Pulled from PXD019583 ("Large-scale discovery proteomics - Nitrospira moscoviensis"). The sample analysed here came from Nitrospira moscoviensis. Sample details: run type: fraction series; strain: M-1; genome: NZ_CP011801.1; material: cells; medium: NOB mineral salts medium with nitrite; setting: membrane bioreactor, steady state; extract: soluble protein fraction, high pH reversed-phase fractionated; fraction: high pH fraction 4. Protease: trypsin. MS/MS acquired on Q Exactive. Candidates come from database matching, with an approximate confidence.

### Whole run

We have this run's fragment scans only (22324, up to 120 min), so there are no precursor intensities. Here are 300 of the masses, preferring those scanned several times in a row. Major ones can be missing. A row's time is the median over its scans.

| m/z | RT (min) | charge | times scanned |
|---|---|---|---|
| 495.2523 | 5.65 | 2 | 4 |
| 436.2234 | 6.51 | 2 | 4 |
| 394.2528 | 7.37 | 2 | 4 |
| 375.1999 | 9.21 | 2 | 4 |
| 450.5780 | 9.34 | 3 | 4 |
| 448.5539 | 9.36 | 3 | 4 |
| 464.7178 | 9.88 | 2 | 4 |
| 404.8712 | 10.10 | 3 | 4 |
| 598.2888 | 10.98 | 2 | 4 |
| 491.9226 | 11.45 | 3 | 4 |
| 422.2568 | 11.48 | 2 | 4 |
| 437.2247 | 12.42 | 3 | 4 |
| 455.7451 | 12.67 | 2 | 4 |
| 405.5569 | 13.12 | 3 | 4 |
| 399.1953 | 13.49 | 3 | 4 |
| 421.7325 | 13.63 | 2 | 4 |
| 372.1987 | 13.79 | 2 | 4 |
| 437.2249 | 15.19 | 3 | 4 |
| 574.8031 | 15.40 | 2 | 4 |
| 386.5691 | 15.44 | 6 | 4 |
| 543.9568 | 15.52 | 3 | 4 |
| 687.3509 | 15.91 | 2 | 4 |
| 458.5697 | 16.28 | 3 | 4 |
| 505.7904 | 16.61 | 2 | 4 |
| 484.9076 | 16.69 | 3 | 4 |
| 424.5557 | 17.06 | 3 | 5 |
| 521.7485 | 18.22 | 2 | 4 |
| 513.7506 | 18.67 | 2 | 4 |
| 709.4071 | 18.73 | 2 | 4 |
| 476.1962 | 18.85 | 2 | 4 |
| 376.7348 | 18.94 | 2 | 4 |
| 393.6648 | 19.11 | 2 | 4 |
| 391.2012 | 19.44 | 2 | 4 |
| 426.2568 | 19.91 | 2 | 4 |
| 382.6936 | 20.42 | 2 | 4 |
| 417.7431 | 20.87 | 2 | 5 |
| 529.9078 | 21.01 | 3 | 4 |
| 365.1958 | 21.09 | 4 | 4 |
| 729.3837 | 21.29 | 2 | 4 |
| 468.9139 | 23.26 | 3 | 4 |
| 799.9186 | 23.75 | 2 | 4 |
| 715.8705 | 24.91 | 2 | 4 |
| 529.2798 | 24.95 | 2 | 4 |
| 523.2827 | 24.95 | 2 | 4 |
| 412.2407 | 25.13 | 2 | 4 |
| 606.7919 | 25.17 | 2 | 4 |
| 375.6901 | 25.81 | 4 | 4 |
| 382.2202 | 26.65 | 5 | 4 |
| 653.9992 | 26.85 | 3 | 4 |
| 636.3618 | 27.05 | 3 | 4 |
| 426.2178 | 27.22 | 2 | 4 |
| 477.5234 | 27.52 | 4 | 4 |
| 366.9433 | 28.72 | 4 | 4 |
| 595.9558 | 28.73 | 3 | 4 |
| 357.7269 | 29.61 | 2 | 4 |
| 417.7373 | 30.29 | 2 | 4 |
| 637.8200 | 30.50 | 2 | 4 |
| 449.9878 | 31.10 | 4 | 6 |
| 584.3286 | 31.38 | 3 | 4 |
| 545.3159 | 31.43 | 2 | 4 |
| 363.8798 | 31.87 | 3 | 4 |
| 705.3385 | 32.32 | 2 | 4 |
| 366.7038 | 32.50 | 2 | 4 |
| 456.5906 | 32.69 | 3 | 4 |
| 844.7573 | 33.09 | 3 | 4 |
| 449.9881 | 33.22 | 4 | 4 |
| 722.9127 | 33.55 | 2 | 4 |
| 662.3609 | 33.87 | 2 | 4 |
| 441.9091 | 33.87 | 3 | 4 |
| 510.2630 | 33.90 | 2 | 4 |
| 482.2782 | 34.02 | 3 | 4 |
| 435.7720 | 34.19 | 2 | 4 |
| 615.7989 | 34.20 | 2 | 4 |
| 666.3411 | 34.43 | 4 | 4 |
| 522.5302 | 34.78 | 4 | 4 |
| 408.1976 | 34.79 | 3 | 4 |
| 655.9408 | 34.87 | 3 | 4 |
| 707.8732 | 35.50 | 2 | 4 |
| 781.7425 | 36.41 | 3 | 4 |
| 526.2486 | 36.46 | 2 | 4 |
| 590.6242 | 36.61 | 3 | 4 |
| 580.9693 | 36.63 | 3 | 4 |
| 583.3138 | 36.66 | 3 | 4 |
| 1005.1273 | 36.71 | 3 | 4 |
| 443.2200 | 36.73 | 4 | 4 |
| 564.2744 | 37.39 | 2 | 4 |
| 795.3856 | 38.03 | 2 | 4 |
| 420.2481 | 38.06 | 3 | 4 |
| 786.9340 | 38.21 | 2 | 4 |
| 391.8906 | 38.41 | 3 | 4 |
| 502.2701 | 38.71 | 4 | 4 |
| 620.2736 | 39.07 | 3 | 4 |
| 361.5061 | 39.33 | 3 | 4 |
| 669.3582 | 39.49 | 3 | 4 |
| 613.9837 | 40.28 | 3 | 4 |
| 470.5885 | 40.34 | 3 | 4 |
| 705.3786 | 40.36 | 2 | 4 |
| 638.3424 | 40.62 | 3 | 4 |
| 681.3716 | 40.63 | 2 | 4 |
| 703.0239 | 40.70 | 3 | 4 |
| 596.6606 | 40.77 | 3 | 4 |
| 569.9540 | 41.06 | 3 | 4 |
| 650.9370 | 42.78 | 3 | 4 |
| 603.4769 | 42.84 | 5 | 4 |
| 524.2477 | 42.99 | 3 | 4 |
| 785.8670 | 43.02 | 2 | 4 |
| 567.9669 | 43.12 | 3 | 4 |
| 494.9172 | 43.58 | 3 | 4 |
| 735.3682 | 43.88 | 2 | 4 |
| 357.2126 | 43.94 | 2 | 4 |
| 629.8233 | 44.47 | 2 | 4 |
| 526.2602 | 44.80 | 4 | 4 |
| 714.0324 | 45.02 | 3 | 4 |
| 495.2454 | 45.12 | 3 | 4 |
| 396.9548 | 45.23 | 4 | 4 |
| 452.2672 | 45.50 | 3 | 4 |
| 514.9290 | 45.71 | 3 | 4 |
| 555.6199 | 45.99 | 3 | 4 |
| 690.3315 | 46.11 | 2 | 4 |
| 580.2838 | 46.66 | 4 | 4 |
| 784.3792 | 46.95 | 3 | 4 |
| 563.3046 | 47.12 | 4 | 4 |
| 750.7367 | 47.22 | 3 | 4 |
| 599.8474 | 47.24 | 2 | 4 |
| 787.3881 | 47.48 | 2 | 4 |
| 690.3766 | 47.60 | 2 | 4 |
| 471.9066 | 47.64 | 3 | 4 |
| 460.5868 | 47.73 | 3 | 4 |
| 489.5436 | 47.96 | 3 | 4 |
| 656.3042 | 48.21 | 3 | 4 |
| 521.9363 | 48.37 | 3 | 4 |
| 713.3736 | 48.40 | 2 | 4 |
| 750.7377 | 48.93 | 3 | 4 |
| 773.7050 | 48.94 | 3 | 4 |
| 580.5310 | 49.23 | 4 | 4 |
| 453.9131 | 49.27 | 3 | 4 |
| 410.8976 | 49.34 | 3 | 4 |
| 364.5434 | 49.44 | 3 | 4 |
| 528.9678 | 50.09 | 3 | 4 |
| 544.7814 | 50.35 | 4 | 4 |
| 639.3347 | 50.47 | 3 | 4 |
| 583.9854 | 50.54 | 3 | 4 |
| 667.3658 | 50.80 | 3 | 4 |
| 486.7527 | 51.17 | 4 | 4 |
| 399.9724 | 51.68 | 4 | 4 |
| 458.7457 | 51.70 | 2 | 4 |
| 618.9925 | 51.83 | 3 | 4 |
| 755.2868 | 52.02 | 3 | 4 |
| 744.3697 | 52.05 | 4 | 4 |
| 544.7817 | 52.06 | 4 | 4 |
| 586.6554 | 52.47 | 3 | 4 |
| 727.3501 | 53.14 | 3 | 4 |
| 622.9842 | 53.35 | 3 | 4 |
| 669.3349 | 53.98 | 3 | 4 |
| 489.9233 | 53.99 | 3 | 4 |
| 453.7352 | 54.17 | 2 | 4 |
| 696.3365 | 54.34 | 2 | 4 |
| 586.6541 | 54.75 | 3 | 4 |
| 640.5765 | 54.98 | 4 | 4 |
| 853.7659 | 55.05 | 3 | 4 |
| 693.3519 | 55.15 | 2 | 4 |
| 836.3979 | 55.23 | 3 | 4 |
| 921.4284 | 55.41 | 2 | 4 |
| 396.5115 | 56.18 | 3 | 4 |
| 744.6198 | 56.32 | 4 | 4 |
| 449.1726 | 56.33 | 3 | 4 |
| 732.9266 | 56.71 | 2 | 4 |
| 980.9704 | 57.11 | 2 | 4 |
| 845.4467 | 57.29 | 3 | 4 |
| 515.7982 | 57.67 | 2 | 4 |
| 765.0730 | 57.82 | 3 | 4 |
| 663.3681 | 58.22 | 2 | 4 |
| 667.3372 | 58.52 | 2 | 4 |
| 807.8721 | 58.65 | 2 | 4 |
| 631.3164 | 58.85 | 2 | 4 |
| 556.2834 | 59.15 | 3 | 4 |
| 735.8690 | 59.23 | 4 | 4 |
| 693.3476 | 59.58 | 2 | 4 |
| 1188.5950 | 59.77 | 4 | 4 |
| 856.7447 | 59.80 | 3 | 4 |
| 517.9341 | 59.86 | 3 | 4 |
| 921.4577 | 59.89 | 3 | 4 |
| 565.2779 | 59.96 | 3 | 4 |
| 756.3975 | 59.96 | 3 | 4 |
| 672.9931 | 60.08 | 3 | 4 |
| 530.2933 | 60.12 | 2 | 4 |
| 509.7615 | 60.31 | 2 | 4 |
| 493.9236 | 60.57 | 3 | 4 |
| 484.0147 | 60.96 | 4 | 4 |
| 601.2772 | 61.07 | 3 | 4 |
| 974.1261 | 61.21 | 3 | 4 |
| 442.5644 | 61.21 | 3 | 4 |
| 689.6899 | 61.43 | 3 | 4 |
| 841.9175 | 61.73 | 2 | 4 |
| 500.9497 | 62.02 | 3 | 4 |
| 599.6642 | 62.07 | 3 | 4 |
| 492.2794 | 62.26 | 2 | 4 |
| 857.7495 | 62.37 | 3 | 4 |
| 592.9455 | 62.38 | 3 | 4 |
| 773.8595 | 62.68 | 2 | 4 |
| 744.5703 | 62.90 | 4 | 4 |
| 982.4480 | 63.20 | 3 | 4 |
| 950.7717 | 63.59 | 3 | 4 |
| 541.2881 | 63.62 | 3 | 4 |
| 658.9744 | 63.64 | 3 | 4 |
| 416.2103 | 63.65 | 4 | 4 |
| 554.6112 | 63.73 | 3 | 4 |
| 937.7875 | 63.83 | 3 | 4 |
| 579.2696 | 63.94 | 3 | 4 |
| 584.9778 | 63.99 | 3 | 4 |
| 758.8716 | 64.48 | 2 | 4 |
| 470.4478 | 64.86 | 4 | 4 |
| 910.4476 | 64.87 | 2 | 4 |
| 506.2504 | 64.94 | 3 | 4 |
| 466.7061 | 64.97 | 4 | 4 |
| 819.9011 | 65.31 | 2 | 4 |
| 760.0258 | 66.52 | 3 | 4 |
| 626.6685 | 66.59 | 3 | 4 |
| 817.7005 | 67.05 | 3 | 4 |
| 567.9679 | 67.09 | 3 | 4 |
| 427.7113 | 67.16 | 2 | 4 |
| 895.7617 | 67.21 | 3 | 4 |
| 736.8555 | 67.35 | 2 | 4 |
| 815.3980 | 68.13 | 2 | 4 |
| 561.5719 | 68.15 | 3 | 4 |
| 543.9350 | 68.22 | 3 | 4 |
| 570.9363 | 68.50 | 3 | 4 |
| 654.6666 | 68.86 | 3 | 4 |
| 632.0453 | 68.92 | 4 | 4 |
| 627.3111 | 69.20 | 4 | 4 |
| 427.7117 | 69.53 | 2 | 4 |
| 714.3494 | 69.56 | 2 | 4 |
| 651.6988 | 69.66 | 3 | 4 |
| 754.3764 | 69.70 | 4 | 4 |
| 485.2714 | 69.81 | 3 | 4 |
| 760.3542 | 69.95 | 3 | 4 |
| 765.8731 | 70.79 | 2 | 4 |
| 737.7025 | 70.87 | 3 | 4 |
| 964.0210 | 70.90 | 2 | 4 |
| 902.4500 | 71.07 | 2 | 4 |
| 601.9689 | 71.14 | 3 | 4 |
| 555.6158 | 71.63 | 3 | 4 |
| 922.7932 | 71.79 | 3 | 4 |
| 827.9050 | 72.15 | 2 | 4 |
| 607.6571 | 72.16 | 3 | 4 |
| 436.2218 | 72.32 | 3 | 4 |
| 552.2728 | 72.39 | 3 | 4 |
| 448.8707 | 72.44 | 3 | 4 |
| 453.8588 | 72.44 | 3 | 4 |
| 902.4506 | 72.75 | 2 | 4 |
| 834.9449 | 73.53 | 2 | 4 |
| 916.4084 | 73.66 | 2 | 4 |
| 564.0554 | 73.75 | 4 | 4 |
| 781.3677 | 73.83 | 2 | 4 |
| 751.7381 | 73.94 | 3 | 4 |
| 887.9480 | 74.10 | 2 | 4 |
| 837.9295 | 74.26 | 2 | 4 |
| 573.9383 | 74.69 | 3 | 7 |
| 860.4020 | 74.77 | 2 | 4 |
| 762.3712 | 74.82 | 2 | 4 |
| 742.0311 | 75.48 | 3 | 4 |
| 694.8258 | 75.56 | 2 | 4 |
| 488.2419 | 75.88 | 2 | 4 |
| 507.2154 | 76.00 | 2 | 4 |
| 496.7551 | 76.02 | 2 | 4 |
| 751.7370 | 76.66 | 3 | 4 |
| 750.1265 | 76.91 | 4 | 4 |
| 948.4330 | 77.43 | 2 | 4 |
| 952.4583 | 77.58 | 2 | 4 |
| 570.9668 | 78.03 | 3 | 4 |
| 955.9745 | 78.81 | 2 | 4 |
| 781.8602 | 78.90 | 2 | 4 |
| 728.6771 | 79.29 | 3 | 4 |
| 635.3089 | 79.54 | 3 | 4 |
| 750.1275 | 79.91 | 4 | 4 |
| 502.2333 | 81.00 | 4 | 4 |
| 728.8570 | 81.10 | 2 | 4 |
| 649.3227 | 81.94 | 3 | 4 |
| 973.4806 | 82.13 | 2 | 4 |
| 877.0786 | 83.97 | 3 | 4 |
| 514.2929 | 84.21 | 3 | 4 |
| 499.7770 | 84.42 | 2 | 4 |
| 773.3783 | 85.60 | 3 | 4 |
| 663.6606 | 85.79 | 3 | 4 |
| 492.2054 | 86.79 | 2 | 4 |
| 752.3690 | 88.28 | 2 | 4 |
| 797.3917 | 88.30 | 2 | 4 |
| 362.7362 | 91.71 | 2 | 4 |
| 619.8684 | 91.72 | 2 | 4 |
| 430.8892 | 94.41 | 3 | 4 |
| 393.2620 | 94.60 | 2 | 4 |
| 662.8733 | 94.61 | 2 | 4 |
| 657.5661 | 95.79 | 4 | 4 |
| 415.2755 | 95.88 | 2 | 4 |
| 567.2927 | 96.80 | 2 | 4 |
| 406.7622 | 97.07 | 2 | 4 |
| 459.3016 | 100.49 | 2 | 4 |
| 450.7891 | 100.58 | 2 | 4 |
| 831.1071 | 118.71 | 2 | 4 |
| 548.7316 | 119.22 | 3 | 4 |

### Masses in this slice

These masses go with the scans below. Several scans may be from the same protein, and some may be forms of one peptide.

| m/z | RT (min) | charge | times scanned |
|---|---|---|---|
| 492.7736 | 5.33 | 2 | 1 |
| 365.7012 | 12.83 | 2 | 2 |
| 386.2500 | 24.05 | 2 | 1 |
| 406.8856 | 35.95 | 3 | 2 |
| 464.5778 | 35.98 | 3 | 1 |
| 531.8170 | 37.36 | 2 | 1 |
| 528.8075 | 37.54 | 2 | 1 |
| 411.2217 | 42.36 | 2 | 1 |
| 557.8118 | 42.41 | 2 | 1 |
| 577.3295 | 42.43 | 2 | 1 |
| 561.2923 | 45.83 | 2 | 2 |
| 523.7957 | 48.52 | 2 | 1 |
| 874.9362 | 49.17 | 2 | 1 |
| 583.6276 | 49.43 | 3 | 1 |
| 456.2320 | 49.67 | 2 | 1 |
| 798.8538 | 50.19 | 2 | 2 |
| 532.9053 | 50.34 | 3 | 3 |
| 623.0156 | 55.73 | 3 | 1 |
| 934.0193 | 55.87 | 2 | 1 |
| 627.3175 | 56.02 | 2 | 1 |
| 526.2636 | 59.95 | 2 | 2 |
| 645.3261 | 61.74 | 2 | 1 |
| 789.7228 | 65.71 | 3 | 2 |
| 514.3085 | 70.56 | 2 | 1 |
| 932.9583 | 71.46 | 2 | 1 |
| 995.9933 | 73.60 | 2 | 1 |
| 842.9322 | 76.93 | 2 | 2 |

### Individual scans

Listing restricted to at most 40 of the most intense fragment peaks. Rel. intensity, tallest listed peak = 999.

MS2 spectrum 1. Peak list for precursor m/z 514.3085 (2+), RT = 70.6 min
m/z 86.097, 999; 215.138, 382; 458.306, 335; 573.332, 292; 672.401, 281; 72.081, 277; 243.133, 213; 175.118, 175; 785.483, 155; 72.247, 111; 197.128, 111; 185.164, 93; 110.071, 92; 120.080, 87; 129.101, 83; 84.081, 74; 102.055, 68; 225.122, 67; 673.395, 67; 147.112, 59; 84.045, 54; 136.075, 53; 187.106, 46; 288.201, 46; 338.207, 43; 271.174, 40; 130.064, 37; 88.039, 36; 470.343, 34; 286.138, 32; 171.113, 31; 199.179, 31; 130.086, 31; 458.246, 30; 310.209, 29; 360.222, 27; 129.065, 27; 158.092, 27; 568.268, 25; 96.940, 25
Peptide candidates:
1. ELIVDGLLR, 0.99
From: VWFA domain-containing protein (NITMOv2_4068, A0A0K2GIM2)
Annotation: 175.118 is y1; 288.201 is y2; 458.306 is y4; 573.332 is y5; 672.401 is y6; 785.483 is y7; 243.133 is b2; 158.092 is y1-NH3; 271.174 is y2-NH3; 225.122 is b2-H2O; 338.207 is b3-H2O; 102.055 is a1; 215.138 is a2; 171.113 is int GL; 286.138 is int DGL; 72.081 is immonium V; 84.045 is immonium E-H2O; 86.097 is immonium L/I; 88.039 is immonium D

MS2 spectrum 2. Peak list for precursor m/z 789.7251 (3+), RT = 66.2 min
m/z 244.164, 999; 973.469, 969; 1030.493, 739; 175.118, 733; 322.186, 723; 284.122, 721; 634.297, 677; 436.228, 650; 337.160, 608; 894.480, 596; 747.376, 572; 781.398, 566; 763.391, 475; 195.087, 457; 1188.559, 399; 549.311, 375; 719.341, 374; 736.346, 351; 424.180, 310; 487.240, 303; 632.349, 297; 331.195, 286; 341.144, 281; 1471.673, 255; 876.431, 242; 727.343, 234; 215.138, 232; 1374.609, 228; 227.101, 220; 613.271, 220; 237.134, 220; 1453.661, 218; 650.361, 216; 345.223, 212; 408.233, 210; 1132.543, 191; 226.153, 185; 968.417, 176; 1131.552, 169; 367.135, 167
Peptide candidates:
1. AKHVVTM(ox)IPGEGTGPEIC(cam)EAVR, 0.99
From: a variant or close relative of Isocitrate dehydrogenase [NAD] catalytic subunit 5, mitochondrial (IDH, A0A0K2GFJ5)
Annotation: 175.118 is y1; 345.223 is y3; 634.297 is y5; 747.376 is y6; 876.431 is y7; 973.469 is y8; 487.240 is y8²⁺; 1030.493 is y9; 1131.552 is y10; 1188.559 is y11; 1374.609 is y13; 1471.673 is y14; 736.346 is y14²⁺; 1453.661 is y14-H2O; 727.343 is y14-H2O²⁺; 284.122 is int PGE; 341.144 is int PGEG

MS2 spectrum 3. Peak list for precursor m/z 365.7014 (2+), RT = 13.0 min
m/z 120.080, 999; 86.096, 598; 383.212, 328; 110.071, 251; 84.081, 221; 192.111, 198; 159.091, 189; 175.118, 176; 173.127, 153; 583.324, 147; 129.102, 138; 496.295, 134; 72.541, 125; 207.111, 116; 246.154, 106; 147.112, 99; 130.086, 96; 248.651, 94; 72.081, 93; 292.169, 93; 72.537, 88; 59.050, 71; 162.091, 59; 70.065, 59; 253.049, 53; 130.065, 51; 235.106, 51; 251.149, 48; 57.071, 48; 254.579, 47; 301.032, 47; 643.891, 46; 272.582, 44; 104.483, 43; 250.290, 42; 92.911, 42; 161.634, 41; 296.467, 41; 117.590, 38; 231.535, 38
Peptide candidates: not identified

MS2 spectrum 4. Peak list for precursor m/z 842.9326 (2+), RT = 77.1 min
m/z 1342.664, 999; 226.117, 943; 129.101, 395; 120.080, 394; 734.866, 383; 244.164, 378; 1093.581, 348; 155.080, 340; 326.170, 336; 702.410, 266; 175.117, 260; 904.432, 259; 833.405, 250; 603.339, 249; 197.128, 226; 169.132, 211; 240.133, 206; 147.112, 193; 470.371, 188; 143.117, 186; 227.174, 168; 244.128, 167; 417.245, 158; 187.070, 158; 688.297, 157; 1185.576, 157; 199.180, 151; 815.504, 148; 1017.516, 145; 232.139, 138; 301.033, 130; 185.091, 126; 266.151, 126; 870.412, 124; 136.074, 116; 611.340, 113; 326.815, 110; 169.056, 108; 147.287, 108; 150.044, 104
Peptide candidates:
1. ATAVPVEIAEAAC(cam)AVGR, 0.90
From: Formimidoyltransferase-cyclodeaminase (NITMOv2_4516, A0A0K2GIX2)
Annotation: 175.117 is y1; 232.139 is y2; 833.405 is y8; 904.432 is y9; 1017.516 is y10; 1342.664 is y13; 244.128 is b3; 155.080 is b2-H2O; 226.117 is b3-H2O; 326.170 is int PVE

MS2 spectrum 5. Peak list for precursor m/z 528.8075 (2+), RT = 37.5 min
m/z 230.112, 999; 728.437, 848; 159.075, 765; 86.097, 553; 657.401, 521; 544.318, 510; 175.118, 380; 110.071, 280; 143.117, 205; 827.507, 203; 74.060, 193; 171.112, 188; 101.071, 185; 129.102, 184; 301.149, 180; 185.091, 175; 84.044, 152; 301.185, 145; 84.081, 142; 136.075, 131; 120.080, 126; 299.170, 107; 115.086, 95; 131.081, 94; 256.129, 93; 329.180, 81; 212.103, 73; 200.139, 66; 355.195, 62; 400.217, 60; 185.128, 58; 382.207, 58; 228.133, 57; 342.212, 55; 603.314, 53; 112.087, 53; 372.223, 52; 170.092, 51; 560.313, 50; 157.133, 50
Peptide candidates:
1. TGAVAIGQLAR, 0.99
From: DprA winged helix domain-containing protein (NITMOv2_1277, A0A0K2G9T7)
Annotation: 175.118 is y1; 544.318 is y5; 657.401 is y6; 728.437 is y7; 827.507 is y8; 159.075 is b2; 230.112 is b3; 329.180 is b4; 400.217 is b5; 342.212 is y3-NH3; 212.103 is b3-H2O; 382.207 is b5-H2O; 74.060 is a1; 131.081 is a2; 301.185 is a4; 372.223 is a5; 143.117 is int AV-CO; 157.133 is int AI-CO; 171.112 is int AV; 185.128 is int AI; 228.133 is int GAV; 299.170 is int IGQ; 84.044 is immonium Q-NH3; 86.097 is immonium L/I; 101.071 is immonium Q; 112.087 is immonium R-NH3

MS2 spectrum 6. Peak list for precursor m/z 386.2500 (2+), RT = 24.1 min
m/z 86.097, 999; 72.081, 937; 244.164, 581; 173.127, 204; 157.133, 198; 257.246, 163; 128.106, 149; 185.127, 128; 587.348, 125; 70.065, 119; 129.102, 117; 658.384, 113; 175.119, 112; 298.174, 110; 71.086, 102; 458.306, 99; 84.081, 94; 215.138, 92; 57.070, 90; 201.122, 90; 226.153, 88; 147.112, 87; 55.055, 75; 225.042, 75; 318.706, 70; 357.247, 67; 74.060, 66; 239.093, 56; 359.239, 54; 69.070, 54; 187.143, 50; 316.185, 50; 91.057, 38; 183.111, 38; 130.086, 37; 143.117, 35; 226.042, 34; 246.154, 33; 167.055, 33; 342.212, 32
Peptide candidates:
1. VTTIIPK, 0.95
From: Molybdopterin-synthase adenylyltransferase (thiF, A0A0K2GCY6)
Annotation: 147.112 is y1; 244.164 is y2; 357.247 is y3; 201.122 is b2; 129.102 is y1-H2O; 130.086 is y1-NH3; 226.153 is y2-H2O; 183.111 is b2-H2O; 173.127 is a2; 187.143 is int TI-CO; 215.138 is int TI; 298.174 is int TTI-H2O; 316.185 is int TTI; 70.065 is immonium P; 72.081 is immonium V; 74.060 is immonium T; 84.081 is immonium K-NH3; 86.097 is immonium L/I

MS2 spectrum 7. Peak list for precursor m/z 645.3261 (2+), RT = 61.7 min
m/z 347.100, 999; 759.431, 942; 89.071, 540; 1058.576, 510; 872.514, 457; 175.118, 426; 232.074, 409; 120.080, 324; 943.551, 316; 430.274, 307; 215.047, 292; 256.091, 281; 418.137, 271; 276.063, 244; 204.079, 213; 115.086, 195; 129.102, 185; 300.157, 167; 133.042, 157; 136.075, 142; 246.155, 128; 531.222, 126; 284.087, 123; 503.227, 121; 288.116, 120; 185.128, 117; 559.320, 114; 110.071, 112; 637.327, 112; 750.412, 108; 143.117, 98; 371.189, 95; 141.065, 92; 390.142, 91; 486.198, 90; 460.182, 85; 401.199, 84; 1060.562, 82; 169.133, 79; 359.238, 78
Peptide candidates:
1. AC(cam)DALISEALAR, 0.99
From: PPM-type phosphatase domain-containing protein (NITMOv2_1451, A0A0K2GAA2)
Annotation: 175.118 is y1; 246.155 is y2; 359.238 is y3; 430.274 is y4; 559.320 is y5; 759.431 is y7; 872.514 is y8; 943.551 is y9; 1058.576 is y10; 232.074 is b2; 347.100 is b3; 418.137 is b4; 531.222 is b5; 204.079 is a2; 390.142 is a4; 503.227 is a5; 185.128 is int AL; 276.063 is int C(cam)D; 288.116 is int SEA; 401.199 is int ISEA; 460.182 is int C(cam)DAL; 133.042 is immonium C(cam)

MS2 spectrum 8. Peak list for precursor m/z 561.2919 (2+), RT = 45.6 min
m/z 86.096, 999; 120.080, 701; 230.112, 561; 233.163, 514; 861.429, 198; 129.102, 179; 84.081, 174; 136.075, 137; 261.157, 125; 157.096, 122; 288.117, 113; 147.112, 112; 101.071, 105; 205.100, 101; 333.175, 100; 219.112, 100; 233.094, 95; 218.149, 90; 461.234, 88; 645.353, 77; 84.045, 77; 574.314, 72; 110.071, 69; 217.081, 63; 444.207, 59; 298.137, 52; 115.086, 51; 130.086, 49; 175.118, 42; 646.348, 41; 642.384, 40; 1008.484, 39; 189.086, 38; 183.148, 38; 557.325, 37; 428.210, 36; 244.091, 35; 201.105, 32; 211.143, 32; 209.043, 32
Peptide candidates:
1. LFSEALQDAK, 0.99
From: Phosphoglycerate kinase (pgk, A0A0K2G913)
Annotation: 147.112 is y1; 218.149 is y2; 333.175 is y3; 461.234 is y4; 574.314 is y5; 645.353 is y6; 861.429 is y8; 1008.484 is y9; 261.157 is b2; 129.102 is y1-H2O; 130.086 is y1-NH3; 444.207 is y4-NH3; 233.163 is a2; 189.086 is int SE-CO; 217.081 is int SE; 244.091 is int QD; 288.117 is int SEA; 428.210 is int ALQD; 84.045 is immonium E-H2O; 84.081 is immonium K-NH3; 86.096 is immonium L/I; 101.071 is immonium Q; 120.080 is immonium F

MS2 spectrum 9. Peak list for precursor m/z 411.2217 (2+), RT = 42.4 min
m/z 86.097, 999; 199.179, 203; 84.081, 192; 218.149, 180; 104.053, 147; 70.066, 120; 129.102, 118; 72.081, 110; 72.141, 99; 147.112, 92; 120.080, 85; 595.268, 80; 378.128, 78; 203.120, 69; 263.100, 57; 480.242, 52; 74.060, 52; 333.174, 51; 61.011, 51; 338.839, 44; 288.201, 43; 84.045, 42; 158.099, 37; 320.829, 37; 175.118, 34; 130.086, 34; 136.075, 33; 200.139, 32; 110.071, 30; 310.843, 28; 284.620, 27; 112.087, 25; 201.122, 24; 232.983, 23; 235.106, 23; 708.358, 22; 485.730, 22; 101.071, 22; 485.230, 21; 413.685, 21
Peptide candidates:
1. LLDFDAK, 0.99
From: Molybdopterin-synthase adenylyltransferase (thiF, A0A0K2GCY6)
Annotation: 147.112 is y1; 218.149 is y2; 333.174 is y3; 480.242 is y4; 595.268 is y5; 708.358 is y6; 129.102 is y1-H2O; 130.086 is y1-NH3; 200.139 is y2-H2O; 201.122 is y2-NH3; 199.179 is a2; 235.106 is int DF-CO; 263.100 is int DF; 378.128 is int DFD; 84.081 is immonium K-NH3; 86.097 is immonium L/I; 120.080 is immonium F

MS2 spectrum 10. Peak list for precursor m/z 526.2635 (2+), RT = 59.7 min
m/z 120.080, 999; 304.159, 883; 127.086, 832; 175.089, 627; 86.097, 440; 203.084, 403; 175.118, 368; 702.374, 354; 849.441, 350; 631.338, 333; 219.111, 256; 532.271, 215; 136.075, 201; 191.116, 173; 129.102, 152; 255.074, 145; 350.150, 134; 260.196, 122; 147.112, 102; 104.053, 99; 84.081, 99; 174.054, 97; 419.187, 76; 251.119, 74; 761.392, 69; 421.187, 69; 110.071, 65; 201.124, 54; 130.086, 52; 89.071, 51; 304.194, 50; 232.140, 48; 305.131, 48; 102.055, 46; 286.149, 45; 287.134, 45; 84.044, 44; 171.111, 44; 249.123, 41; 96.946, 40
Peptide candidates:
1. AMFAVLDER, 0.99
From: Isocitrate dehydrogenase [NAD] catalytic subunit 5, mitochondrial (IDH, A0A0K2GFJ5)
Annotation: 175.118 is y1; 304.159 is y2; 419.187 is y3; 532.271 is y4; 631.338 is y5; 702.374 is y6; 849.441 is y7; 203.084 is b2; 350.150 is b3; 421.187 is b4; 286.149 is y2-H2O; 287.134 is y2-NH3; 175.089 is a2; 171.111 is int AV; 191.116 is int FA-CO; 219.111 is int FA; 84.044 is immonium E-H2O; 86.097 is immonium L/I; 102.055 is immonium E; 104.053 is immonium M; 120.080 is immonium F

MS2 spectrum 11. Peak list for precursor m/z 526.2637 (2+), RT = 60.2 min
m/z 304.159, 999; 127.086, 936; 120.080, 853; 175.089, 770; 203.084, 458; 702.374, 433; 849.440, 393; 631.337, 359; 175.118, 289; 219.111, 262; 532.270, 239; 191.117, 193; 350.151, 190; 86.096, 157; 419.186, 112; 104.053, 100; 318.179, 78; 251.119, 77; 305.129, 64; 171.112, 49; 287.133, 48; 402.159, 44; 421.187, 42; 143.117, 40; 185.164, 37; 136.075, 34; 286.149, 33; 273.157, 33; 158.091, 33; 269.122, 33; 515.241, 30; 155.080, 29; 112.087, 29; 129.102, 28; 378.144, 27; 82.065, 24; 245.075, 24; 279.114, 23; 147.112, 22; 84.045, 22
Same precursor as scan 10 and at about the same time. Recurring here: scan 10's b4, y1, y2, y3, y4, y5, y6 and y7.
Peptide candidates:
1. AMFAVLDER, 0.99
From: Isocitrate dehydrogenase [NAD] catalytic subunit 5, mitochondrial (IDH, A0A0K2GFJ5)
Annotation: 175.118 is y1; 304.159 is y2; 419.186 is y3; 532.270 is y4; 631.337 is y5; 702.374 is y6; 849.440 is y7; 203.084 is b2; 350.151 is b3; 421.187 is b4; 158.091 is y1-NH3; 286.149 is y2-H2O; 287.133 is y2-NH3; 402.159 is y3-NH3; 515.241 is y4-NH3; 175.089 is a2; 143.117 is int AV-CO; 171.112 is int AV; 191.117 is int FA-CO; 219.111 is int FA; 245.075 is int DE; 251.119 is int MF-CO; 279.114 is int MF; 318.179 is int FAV; 84.045 is immonium E-H2O; 86.096 is immonium L/I; 104.053 is immonium M; 112.087 is immonium R-NH3; 120.080 is immonium F

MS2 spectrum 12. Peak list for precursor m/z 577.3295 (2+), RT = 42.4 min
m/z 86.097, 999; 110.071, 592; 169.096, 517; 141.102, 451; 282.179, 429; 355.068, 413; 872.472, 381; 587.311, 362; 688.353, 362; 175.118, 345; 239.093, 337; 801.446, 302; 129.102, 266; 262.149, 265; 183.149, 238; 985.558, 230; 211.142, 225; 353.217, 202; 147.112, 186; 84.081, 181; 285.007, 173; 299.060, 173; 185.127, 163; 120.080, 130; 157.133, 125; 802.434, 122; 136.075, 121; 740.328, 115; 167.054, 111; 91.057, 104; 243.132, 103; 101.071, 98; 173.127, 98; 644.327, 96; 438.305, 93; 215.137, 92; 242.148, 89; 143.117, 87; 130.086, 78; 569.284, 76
Peptide candidates:
1. APLALTPVESR, 0.99
From: Probable dual-specificity RNA methyltransferase RlmN (rlmN, A0A0K2GHY1)
Annotation: 175.118 is y1; 262.149 is y2; 587.311 is y5; 688.353 is y6; 801.446 is y7; 872.472 is y8; 985.558 is y9; 169.096 is b2; 282.179 is b3; 353.217 is b4; 141.102 is a2; 157.133 is int LA-CO; 183.149 is int PL-CO; 185.127 is int LA; 211.142 is int PL; 215.137 is int LT; 86.097 is immonium L/I

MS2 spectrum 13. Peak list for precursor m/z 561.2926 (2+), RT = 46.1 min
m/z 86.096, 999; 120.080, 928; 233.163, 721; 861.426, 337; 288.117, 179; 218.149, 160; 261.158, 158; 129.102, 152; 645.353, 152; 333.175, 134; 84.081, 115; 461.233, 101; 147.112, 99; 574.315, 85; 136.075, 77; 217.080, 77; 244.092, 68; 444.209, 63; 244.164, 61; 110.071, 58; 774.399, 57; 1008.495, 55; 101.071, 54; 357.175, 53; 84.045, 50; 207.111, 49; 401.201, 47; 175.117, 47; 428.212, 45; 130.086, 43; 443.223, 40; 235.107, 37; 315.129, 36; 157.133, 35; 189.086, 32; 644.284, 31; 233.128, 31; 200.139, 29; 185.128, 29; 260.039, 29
Same precursor as scan 8 and at about the same time. Shared peaks include scan 8's y1, y2, y3, y4, y5, y6, y8 and y9.
Peptide candidates:
1. LFSEALQDAK, 0.99
From: Phosphoglycerate kinase (pgk, A0A0K2G913)
Annotation: 147.112 is y1; 218.149 is y2; 333.175 is y3; 461.233 is y4; 574.315 is y5; 645.353 is y6; 774.399 is y7; 861.426 is y8; 1008.495 is y9; 261.158 is b2; 129.102 is y1-H2O; 130.086 is y1-NH3; 200.139 is y2-H2O; 443.223 is y4-H2O; 444.209 is y4-NH3; 233.163 is a2; 157.133 is int AL-CO; 185.128 is int AL; 189.086 is int SE-CO; 207.111 is int FS-CO; 217.080 is int SE; 235.107 is int FS; 244.092 is int QD; 288.117 is int SEA; 315.129 is int QDA; 357.175 is int LQD; 401.201 is int SEAL; 428.212 is int ALQD; 84.045 is immonium E-H2O; 84.081 is immonium K-NH3; 86.096 is immonium L/I; 101.071 is immonium Q; 120.080 is immonium F

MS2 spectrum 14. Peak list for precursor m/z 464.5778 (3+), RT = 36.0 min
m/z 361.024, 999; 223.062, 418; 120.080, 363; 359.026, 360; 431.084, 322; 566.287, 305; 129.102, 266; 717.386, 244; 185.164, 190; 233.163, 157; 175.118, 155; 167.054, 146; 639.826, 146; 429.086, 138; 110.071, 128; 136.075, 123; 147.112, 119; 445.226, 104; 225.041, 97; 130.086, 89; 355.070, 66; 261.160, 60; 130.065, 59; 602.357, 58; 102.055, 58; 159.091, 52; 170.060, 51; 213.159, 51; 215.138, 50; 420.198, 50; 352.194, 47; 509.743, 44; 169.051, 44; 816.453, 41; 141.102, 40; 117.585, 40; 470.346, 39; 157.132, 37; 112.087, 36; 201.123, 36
Peptide candidates:
1. LFLEGERAETAR, 0.99
From: AmmeMemoRadiSam system protein B (NITMOv2_3296, A0A0K2GFQ7)
Annotation: 175.118 is y1; 352.194 is y6²⁺; 445.226 is y8²⁺; 509.743 is y9²⁺; 566.287 is y10²⁺; 639.826 is y11²⁺; 261.160 is b2; 233.163 is a2; 102.055 is immonium E; 112.087 is immonium R-NH3; 120.080 is immonium F

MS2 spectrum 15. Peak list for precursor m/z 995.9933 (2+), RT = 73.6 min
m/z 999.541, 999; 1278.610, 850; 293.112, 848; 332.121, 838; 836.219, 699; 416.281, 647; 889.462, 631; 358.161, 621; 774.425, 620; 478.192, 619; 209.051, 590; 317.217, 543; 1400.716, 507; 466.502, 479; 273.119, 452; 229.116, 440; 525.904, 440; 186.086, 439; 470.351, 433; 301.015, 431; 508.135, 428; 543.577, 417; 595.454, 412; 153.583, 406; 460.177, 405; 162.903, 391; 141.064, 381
Peptide candidates:
1. QGYEIGGWTPVANSDVVAK, 0.90
From: Uncharacterized protein (NITMOv2_4834, A0A0K2GKQ2)
Annotation: 317.217 is y3; 416.281 is y4; 999.541 is y10; 1400.716 is y14; 186.086 is b2; 478.192 is b4; 332.121 is b3-NH3; 460.177 is b4-H2O; 273.119 is int ANS

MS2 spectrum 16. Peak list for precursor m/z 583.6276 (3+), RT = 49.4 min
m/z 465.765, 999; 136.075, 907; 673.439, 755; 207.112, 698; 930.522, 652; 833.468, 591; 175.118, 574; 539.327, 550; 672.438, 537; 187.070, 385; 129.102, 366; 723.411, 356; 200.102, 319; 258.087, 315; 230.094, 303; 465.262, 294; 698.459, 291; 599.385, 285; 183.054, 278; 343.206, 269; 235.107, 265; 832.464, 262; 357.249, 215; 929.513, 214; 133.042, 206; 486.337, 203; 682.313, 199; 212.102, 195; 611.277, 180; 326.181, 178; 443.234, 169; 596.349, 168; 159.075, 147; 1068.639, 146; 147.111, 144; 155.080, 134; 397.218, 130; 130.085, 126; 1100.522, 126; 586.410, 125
Peptide candidates:
1. AQLGPNVADC(cam)PSPVPAR, 0.90
From: Uncharacterized protein (NITMOv2_4834, A0A0K2GKQ2)
Annotation: 175.118 is y1; 343.206 is y3; 539.327 is y5; 723.411 is y7; 200.102 is b2; 326.181 is y3-NH3; 133.042 is immonium C(cam)
Probably co-isolated: YAPC(cam)SVLVVR [z=2] - 235.107 is b2; 486.337 is y4; 672.438 is y6; 832.464 is y7; 929.513 is y8

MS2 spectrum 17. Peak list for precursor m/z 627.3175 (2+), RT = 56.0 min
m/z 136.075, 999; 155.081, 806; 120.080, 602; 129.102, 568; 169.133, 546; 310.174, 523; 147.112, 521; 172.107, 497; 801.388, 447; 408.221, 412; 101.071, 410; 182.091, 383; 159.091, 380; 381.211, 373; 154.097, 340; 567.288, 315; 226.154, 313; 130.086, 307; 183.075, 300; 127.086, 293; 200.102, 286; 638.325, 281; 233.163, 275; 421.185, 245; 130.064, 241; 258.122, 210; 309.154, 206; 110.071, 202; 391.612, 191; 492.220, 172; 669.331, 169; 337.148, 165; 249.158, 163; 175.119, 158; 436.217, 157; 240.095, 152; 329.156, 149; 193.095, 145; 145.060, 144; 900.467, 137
Peptide candidates:
1. QAGPVYAWAYK, 0.99
From: AmmeMemoRadiSam system protein B (NITMOv2_3296, A0A0K2GFQ7)
Annotation: 147.112 is y1; 310.174 is y2; 381.211 is y3; 567.288 is y4; 638.325 is y5; 801.388 is y6; 200.102 is b2; 129.102 is y1-H2O; 130.086 is y1-NH3; 182.091 is b2-H2O; 183.075 is b2-NH3; 240.095 is b3-NH3; 337.148 is b4-NH3; 436.217 is b5-NH3; 669.331 is b7-H2O; 101.071 is a1; 172.107 is a2; 127.086 is int GP-CO; 155.081 is int GP; 258.122 is int AW; 329.156 is int AWA; 421.185 is int YAW; 492.220 is int YAWA; 136.075 is immonium Y; 159.091 is immonium W

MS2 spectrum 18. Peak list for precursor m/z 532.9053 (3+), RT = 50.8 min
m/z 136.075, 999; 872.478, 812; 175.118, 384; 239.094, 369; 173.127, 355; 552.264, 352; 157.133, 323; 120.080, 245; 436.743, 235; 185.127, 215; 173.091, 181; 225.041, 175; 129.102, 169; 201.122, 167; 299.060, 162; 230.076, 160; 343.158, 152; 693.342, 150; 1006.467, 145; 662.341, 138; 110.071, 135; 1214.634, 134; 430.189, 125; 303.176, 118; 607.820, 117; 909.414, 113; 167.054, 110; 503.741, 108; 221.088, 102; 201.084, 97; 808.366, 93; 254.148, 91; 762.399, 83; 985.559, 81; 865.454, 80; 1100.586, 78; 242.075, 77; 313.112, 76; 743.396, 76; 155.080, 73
Peptide candidates:
1. YGDSAPPTDFSFHR, 0.99
From: AmmeMemoRadiSam system protein B (NITMOv2_3296, A0A0K2GFQ7)
Annotation: 175.118 is y1; 693.342 is y5; 808.366 is y6; 909.414 is y7; 1006.467 is y8; 503.741 is y8²⁺; 552.264 is y9²⁺; 221.088 is b2; 110.071 is immonium H; 120.080 is immonium F; 136.075 is immonium Y
Probably co-isolated: IASINDLPIKETER [z=3] - 185.127 is b2; 662.341 is y5; 872.478 is y7; 985.559 is y8; 1100.586 is y9; 1214.634 is y10

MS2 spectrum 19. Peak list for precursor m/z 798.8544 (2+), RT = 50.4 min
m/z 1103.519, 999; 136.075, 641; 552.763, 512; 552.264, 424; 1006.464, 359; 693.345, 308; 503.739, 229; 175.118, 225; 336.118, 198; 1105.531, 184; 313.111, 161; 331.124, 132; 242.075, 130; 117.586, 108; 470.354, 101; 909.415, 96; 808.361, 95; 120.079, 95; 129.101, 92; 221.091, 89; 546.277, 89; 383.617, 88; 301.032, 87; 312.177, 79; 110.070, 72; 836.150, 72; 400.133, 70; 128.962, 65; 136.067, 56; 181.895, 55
The same neutral mass as scan 18, at another charge and at about the same time. The peaks in common include that scan's b2, y1, y5, y6, y7, y8, y8²⁺ and y9²⁺.
Peptide candidates:
1. YGDSAPPTDFSFHR, 0.99
From: AmmeMemoRadiSam system protein B (NITMOv2_3296, A0A0K2GFQ7)
Annotation: 175.118 is y1; 312.177 is y2; 546.277 is y4; 693.345 is y5; 808.361 is y6; 909.415 is y7; 1006.464 is y8; 503.739 is y8²⁺; 1103.519 is y9; 552.264 is y9²⁺; 221.091 is b2; 336.118 is b3; 331.124 is int GDSA; 110.070 is immonium H; 120.079 is immonium F; 136.075 is immonium Y; 552.763 is y9²⁺+i

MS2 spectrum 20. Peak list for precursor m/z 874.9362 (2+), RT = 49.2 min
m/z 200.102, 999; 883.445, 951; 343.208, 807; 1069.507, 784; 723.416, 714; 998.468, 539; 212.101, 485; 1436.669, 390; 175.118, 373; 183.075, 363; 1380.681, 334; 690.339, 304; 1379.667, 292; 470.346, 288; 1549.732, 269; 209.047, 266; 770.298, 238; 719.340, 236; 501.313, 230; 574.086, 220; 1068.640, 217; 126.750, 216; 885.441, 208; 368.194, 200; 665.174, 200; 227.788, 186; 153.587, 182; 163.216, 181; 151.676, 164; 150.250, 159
The same neutral mass as scan 16, at another charge and at about the same time. Shared peaks include scan 16's b2, y1, y3 and y7.
Peptide candidates:
1. AQLGPNVADC(cam)PSPVPAR, 0.99
From: Uncharacterized protein (NITMOv2_4834, A0A0K2GKQ2)
Annotation: 175.118 is y1; 343.208 is y3; 723.416 is y7; 883.445 is y8; 998.468 is y9; 1069.507 is y10; 1379.667 is y13; 690.339 is y13²⁺; 200.102 is b2; 183.075 is b2-NH3; 212.101 is int PN; 368.194 is int GPNV; 1380.681 is y13+i

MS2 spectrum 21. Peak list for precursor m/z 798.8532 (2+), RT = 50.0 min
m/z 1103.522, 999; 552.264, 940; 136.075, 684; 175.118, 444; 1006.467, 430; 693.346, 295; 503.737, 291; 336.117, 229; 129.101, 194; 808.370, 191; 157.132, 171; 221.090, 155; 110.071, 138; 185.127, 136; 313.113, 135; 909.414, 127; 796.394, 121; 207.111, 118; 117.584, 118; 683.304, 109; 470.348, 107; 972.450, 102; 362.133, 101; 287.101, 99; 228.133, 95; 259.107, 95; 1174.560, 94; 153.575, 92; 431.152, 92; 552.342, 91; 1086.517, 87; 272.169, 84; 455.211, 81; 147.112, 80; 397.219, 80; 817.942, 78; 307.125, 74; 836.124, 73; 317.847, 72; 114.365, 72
The same neutral mass as scan 18, at another charge. Recurring here: scan 18's b2, y1, y5, y6, y7, y8, y8²⁺ and y9²⁺.
Peptide candidates:
1. YGDSAPPTDFSFHR, 0.99
From: AmmeMemoRadiSam system protein B (NITMOv2_3296, A0A0K2GFQ7)
Annotation: 175.118 is y1; 693.346 is y5; 808.370 is y6; 909.414 is y7; 455.211 is y7²⁺; 1006.467 is y8; 503.737 is y8²⁺; 1103.522 is y9; 552.264 is y9²⁺; 1174.560 is y10; 221.090 is b2; 336.117 is b3; 110.071 is immonium H; 136.075 is immonium Y

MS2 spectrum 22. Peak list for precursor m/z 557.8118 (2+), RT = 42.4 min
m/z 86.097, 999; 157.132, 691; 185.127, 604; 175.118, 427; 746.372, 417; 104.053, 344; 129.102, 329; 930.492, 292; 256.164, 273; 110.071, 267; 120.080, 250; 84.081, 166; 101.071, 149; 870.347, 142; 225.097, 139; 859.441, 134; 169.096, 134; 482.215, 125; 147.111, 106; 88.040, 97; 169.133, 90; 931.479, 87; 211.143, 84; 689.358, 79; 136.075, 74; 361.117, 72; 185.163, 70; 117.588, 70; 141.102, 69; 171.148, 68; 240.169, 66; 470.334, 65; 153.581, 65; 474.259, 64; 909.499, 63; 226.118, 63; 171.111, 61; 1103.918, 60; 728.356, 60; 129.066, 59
Peptide candidates:
1. AIALGSQLADR, 0.99
From: VWFA domain-containing protein (NITMOv2_4068, A0A0K2GIM2)
Annotation: 175.118 is y1; 474.259 is y4; 689.358 is y6; 746.372 is y7; 859.441 is y8; 930.492 is y9; 185.127 is b2; 256.164 is b3; 728.356 is y7-H2O; 157.132 is a2; 171.111 is int LG; 86.097 is immonium L/I; 88.040 is immonium D; 101.071 is immonium Q

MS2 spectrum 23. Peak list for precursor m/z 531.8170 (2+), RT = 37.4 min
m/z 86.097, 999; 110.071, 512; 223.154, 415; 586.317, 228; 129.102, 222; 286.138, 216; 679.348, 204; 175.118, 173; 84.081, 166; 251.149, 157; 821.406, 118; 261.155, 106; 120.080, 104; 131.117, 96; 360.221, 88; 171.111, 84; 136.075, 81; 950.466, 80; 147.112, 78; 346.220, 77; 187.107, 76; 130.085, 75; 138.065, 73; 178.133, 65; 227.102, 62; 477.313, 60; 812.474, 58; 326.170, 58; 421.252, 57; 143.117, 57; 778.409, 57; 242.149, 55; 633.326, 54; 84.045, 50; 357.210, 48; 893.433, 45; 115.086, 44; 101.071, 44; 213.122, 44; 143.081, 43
Peptide candidates:
1. HILLPEVGGK, 0.99
From: Molybdopterin-synthase adenylyltransferase (thiF, A0A0K2GCY6)
Annotation: 147.112 is y1; 261.155 is y3; 360.221 is y4; 586.317 is y6; 812.474 is y8; 251.149 is b2; 477.313 is b4; 129.102 is y1-H2O; 130.085 is y1-NH3; 187.107 is y2-NH3; 346.220 is b3-H2O; 421.252 is b8-H2O²⁺; 223.154 is a2; 227.102 is int PE; 286.138 is int EVG; 326.170 is int PEV; 84.045 is immonium E-H2O; 84.081 is immonium K-NH3; 86.097 is immonium L/I; 110.071 is immonium H

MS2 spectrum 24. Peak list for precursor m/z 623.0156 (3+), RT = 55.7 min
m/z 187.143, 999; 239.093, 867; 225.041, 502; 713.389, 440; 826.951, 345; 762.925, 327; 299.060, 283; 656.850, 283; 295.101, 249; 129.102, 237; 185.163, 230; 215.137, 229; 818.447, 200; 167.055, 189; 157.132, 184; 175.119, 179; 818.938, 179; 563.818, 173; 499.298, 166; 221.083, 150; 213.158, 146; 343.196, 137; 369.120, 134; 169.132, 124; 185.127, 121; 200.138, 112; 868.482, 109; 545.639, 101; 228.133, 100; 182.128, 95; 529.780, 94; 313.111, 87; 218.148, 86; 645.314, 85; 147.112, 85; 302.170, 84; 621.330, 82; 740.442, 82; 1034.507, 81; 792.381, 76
Peptide candidates:
1. TIQVIADETRPVLQGAR, 0.99
From: Methylthioribose-1-phosphate isomerase (mtnA, A0A0K2GCA0)
Annotation: 175.119 is y1; 740.442 is y7; 499.298 is y9²⁺; 563.818 is y10²⁺; 621.330 is y11²⁺; 656.850 is y12²⁺; 713.389 is y13²⁺; 762.925 is y14²⁺; 826.951 is y15²⁺; 215.137 is b2; 343.196 is b3; 818.447 is y15-NH3²⁺; 187.143 is a2; 157.132 is int IA-CO; 185.127 is int IA; 185.163 is int VI-CO; 200.138 is int QV-CO; 213.158 is int VI; 228.133 is int QV

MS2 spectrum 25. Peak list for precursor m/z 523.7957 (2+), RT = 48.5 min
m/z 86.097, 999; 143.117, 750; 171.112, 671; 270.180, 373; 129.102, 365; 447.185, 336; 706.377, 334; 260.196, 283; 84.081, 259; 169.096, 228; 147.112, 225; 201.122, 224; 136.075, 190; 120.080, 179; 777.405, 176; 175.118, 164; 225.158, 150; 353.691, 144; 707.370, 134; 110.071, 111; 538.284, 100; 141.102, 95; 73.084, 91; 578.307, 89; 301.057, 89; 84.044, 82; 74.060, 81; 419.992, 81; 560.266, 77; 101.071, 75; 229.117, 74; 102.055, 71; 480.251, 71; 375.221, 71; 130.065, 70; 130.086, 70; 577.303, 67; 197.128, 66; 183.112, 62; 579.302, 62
Peptide candidates:
1. GLVAPAYDLK, 0.99
From: AmmeMemoRadiSam system protein B (NITMOv2_3296, A0A0K2GFQ7)
Annotation: 147.112 is y1; 260.196 is y2; 375.221 is y3; 538.284 is y4; 706.377 is y6; 353.691 is y6²⁺; 777.405 is y7; 171.112 is b2; 270.180 is b3; 129.102 is y1-H2O; 130.086 is y1-NH3; 143.117 is a2; 141.102 is int AP-CO; 169.096 is int AP; 201.122 is int DL-CO; 229.117 is int DL; 447.185 is int PAYD; 560.266 is int PAYDL; 84.081 is immonium K-NH3; 86.097 is immonium L/I; 136.075 is immonium Y

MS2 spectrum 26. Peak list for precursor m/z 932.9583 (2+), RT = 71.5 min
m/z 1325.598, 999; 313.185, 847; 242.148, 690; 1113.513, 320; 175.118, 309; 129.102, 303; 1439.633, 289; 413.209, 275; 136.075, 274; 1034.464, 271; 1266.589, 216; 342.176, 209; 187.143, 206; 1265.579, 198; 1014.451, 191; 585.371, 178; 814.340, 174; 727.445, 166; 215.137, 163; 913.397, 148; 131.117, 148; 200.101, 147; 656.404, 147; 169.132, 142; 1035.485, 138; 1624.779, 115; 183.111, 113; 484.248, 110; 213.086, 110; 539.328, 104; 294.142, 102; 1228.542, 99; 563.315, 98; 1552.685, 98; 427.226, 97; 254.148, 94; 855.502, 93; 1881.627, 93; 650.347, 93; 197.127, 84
Peptide candidates:
1. IQALNPDVTVSMYEER, 0.99
From: Molybdopterin-synthase adenylyltransferase (thiF, A0A0K2GCY6)
Annotation: 175.118 is y1; 814.340 is y6; 913.397 is y7; 1014.451 is y8; 1113.513 is y9; 1228.542 is y10; 1325.598 is y11; 1439.633 is y12; 242.148 is b2; 313.185 is b3; 200.101 is int QA; 213.086 is int PD; 427.226 is int QALN; 136.075 is immonium Y

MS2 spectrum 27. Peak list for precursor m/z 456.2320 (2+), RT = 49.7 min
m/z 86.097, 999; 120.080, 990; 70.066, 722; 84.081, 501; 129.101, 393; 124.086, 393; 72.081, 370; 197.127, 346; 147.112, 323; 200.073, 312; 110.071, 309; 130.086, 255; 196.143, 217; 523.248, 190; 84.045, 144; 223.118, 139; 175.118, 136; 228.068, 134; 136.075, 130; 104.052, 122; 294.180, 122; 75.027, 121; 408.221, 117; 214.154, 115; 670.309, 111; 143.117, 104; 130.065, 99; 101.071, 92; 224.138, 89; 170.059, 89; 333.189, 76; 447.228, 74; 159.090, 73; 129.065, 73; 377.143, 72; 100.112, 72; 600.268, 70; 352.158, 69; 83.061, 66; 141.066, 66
Peptide candidates:
1. QLFDNFK, 0.99
From: Uncharacterized protein (NITMOv2_4834, A0A0K2GKQ2)
Annotation: 147.112 is y1; 294.180 is y2; 408.221 is y3; 523.248 is y4; 670.309 is y5; 129.101 is y1-H2O; 130.086 is y1-NH3; 224.138 is b2-H2O; 600.268 is b5-H2O; 101.071 is a1; 214.154 is a2; 447.228 is precursor-H2O²⁺; 377.143 is int FDN; 84.045 is immonium Q-NH3; 84.081 is immonium K-NH3; 86.097 is immonium L/I; 120.080 is immonium F

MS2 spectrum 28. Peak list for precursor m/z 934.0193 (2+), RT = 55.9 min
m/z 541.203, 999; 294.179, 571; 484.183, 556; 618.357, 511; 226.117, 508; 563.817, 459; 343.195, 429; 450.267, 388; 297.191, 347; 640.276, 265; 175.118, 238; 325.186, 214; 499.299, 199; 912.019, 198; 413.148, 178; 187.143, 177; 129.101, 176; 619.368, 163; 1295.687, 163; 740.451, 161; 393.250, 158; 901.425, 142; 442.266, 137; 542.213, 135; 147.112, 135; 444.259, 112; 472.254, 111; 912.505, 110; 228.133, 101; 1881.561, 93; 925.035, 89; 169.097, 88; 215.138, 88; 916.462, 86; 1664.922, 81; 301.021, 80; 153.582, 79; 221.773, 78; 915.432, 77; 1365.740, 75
The same neutral mass as scan 24, at another charge and at about the same time. The peaks in common include scan 24's b2, b3, y1, y9²⁺ and y10²⁺.
Peptide candidates:
1. TIQVIADETRPVLQGAR, 0.90
From: Methylthioribose-1-phosphate isomerase (mtnA, A0A0K2GCA0)
Annotation: 175.118 is y1; 499.299 is y9²⁺; 563.817 is y10²⁺; 215.138 is b2; 343.195 is b3; 442.266 is b4; 325.186 is b3-H2O; 187.143 is a2

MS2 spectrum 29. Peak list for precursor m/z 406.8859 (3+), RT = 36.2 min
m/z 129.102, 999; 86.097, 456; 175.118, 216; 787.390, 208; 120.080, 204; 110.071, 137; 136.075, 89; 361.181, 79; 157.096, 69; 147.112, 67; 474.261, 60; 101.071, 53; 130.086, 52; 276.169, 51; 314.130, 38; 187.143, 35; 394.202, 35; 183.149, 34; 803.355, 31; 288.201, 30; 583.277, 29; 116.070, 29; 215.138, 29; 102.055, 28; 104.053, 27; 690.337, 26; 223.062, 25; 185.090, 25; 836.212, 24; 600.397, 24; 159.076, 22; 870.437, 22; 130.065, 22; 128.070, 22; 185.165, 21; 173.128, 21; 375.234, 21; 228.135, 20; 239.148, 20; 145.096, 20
Peptide candidates:
1. GVFKPSELADR, 0.99
From: Methylthioribose-1-phosphate isomerase (mtnA, A0A0K2GCA0)
Annotation: 175.118 is y1; 361.181 is y3; 474.261 is y4; 690.337 is y6; 787.390 is y7; 394.202 is y7²⁺; 157.096 is b2; 129.102 is a2; 276.169 is a3; 185.090 is int PS; 314.130 is int PSE; 375.234 is int VFK; 86.097 is immonium L/I; 102.055 is immonium E; 120.080 is immonium F

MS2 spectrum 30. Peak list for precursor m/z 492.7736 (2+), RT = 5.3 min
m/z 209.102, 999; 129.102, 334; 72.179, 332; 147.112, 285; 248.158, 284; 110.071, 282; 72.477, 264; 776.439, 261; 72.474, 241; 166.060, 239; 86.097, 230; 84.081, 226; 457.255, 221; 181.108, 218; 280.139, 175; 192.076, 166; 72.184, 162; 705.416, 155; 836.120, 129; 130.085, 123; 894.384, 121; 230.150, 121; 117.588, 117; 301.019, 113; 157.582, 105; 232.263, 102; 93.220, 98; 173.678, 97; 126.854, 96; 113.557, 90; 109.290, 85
Peptide candidates:
1. AHASTVGITK, 0.99
From: Phosphoglycerate kinase (pgk, A0A0K2G913)
Annotation: 147.112 is y1; 248.158 is y2; 705.416 is y7; 776.439 is y8; 457.255 is y9²⁺; 209.102 is b2; 280.139 is b3; 129.102 is y1-H2O; 130.085 is y1-NH3; 230.150 is y2-H2O; 181.108 is a2; 84.081 is immonium K-NH3; 86.097 is immonium L/I; 110.071 is immonium H

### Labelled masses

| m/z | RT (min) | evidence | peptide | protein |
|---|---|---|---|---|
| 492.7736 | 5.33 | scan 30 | AHASTVGITK | pgk |
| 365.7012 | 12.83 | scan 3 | not assigned | - |
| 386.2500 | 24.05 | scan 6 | VTTIIPK | thiF |
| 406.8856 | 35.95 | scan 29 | GVFKPSELADR | mtnA |
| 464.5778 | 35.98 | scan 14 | LFLEGERAETAR | AmmeMemoRadiSam system protein B (A0A0K2GFQ7) |
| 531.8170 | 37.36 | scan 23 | HILLPEVGGK | thiF |
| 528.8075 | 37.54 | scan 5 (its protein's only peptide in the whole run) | TGAVAIGQLAR | DprA winged helix domain-containing protein (A0A0K2G9T7) (rests on one peptide) |
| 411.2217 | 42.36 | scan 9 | LLDFDAK | thiF |
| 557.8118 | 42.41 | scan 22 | AIALGSQLADR | VWFA domain-containing protein (A0A0K2GIM2) |
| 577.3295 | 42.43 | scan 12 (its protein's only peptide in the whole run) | APLALTPVESR | rlmN (rests on one peptide) |
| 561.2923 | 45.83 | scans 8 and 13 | LFSEALQDAK | pgk |
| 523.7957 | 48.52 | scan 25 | GLVAPAYDLK | AmmeMemoRadiSam system protein B (A0A0K2GFQ7) |
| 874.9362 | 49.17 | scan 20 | AQLGPNVADC(cam)PSPVPAR | Uncharacterized protein (A0A0K2GKQ2) |
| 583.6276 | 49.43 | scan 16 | AQLGPNVADC(cam)PSPVPAR | Uncharacterized protein (A0A0K2GKQ2) |
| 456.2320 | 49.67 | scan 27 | QLFDNFK | Uncharacterized protein (A0A0K2GKQ2) |
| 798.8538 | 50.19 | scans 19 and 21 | YGDSAPPTDFSFHR | AmmeMemoRadiSam system protein B (A0A0K2GFQ7) |
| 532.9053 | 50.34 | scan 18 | YGDSAPPTDFSFHR | AmmeMemoRadiSam system protein B (A0A0K2GFQ7) |
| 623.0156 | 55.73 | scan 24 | TIQVIADETRPVLQGAR | mtnA |
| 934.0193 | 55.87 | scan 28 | TIQVIADETRPVLQGAR | mtnA |
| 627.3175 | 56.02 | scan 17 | QAGPVYAWAYK | AmmeMemoRadiSam system protein B (A0A0K2GFQ7) |
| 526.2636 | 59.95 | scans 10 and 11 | AMFAVLDER | IDH |
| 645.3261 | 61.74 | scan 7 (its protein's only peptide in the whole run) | AC(cam)DALISEALAR | PPM-type phosphatase domain-containing protein (A0A0K2GAA2) (rests on one peptide) |
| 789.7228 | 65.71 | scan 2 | AKHVVTM(ox)IPGEGTGPEIC(cam)EAVR | a variant or close relative of IDH |
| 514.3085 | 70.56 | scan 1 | ELIVDGLLR | VWFA domain-containing protein (A0A0K2GIM2) |
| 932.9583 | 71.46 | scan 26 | IQALNPDVTVSMYEER | thiF |
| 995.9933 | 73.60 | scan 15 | QGYEIGGWTPVANSDVVAK | Uncharacterized protein (A0A0K2GKQ2) |
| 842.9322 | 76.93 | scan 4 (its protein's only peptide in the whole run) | ATAVPVEIAEAAC(cam)AVGR | Formimidoyltransferase-cyclodeaminase (A0A0K2GIX2) (rests on one peptide) |

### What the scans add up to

- Scans 1 and 22: 2 peptides of VWFA domain-containing protein (NITMOv2_4068, A0A0K2GIM2). These scans cover residues 235-245 and 522-530 of its 1006 residues.
- Scans 2, 10 and 11: 2 peptides of Isocitrate dehydrogenase [NAD] catalytic subunit 5, mitochondrial (IDH, A0A0K2GFJ5) or of its close relatives.
- Scans 6, 9, 23 and 26: 4 peptides of Molybdopterin-synthase adenylyltransferase (thiF, A0A0K2GCY6). These scans cover residues 14-23, 93-108, 160-166 and 223-229 of its 273 residues.
- Scans 8, 13 and 30: 2 peptides of Phosphoglycerate kinase (pgk, A0A0K2G913). These scans cover residues 155-164 and 306-315 of its 399 residues.
- Scans 14, 17, 18, 19, 21 and 25: 4 peptides of AmmeMemoRadiSam system protein B (NITMOv2_3296, A0A0K2GFQ7). These scans cover residues 94-105, 162-182 and 324-337 of its 414 residues.
- Scans 15, 16, 20 and 27: 3 peptides of Uncharacterized protein (NITMOv2_4834, A0A0K2GKQ2). These scans cover residues 141-164 and 671-689 of its 725 residues.
- Scans 24, 28 and 29: 2 peptides of Methylthioribose-1-phosphate isomerase (mtnA, A0A0K2GCA0). These scans cover residues 182-198 and 330-340 of its 342 residues.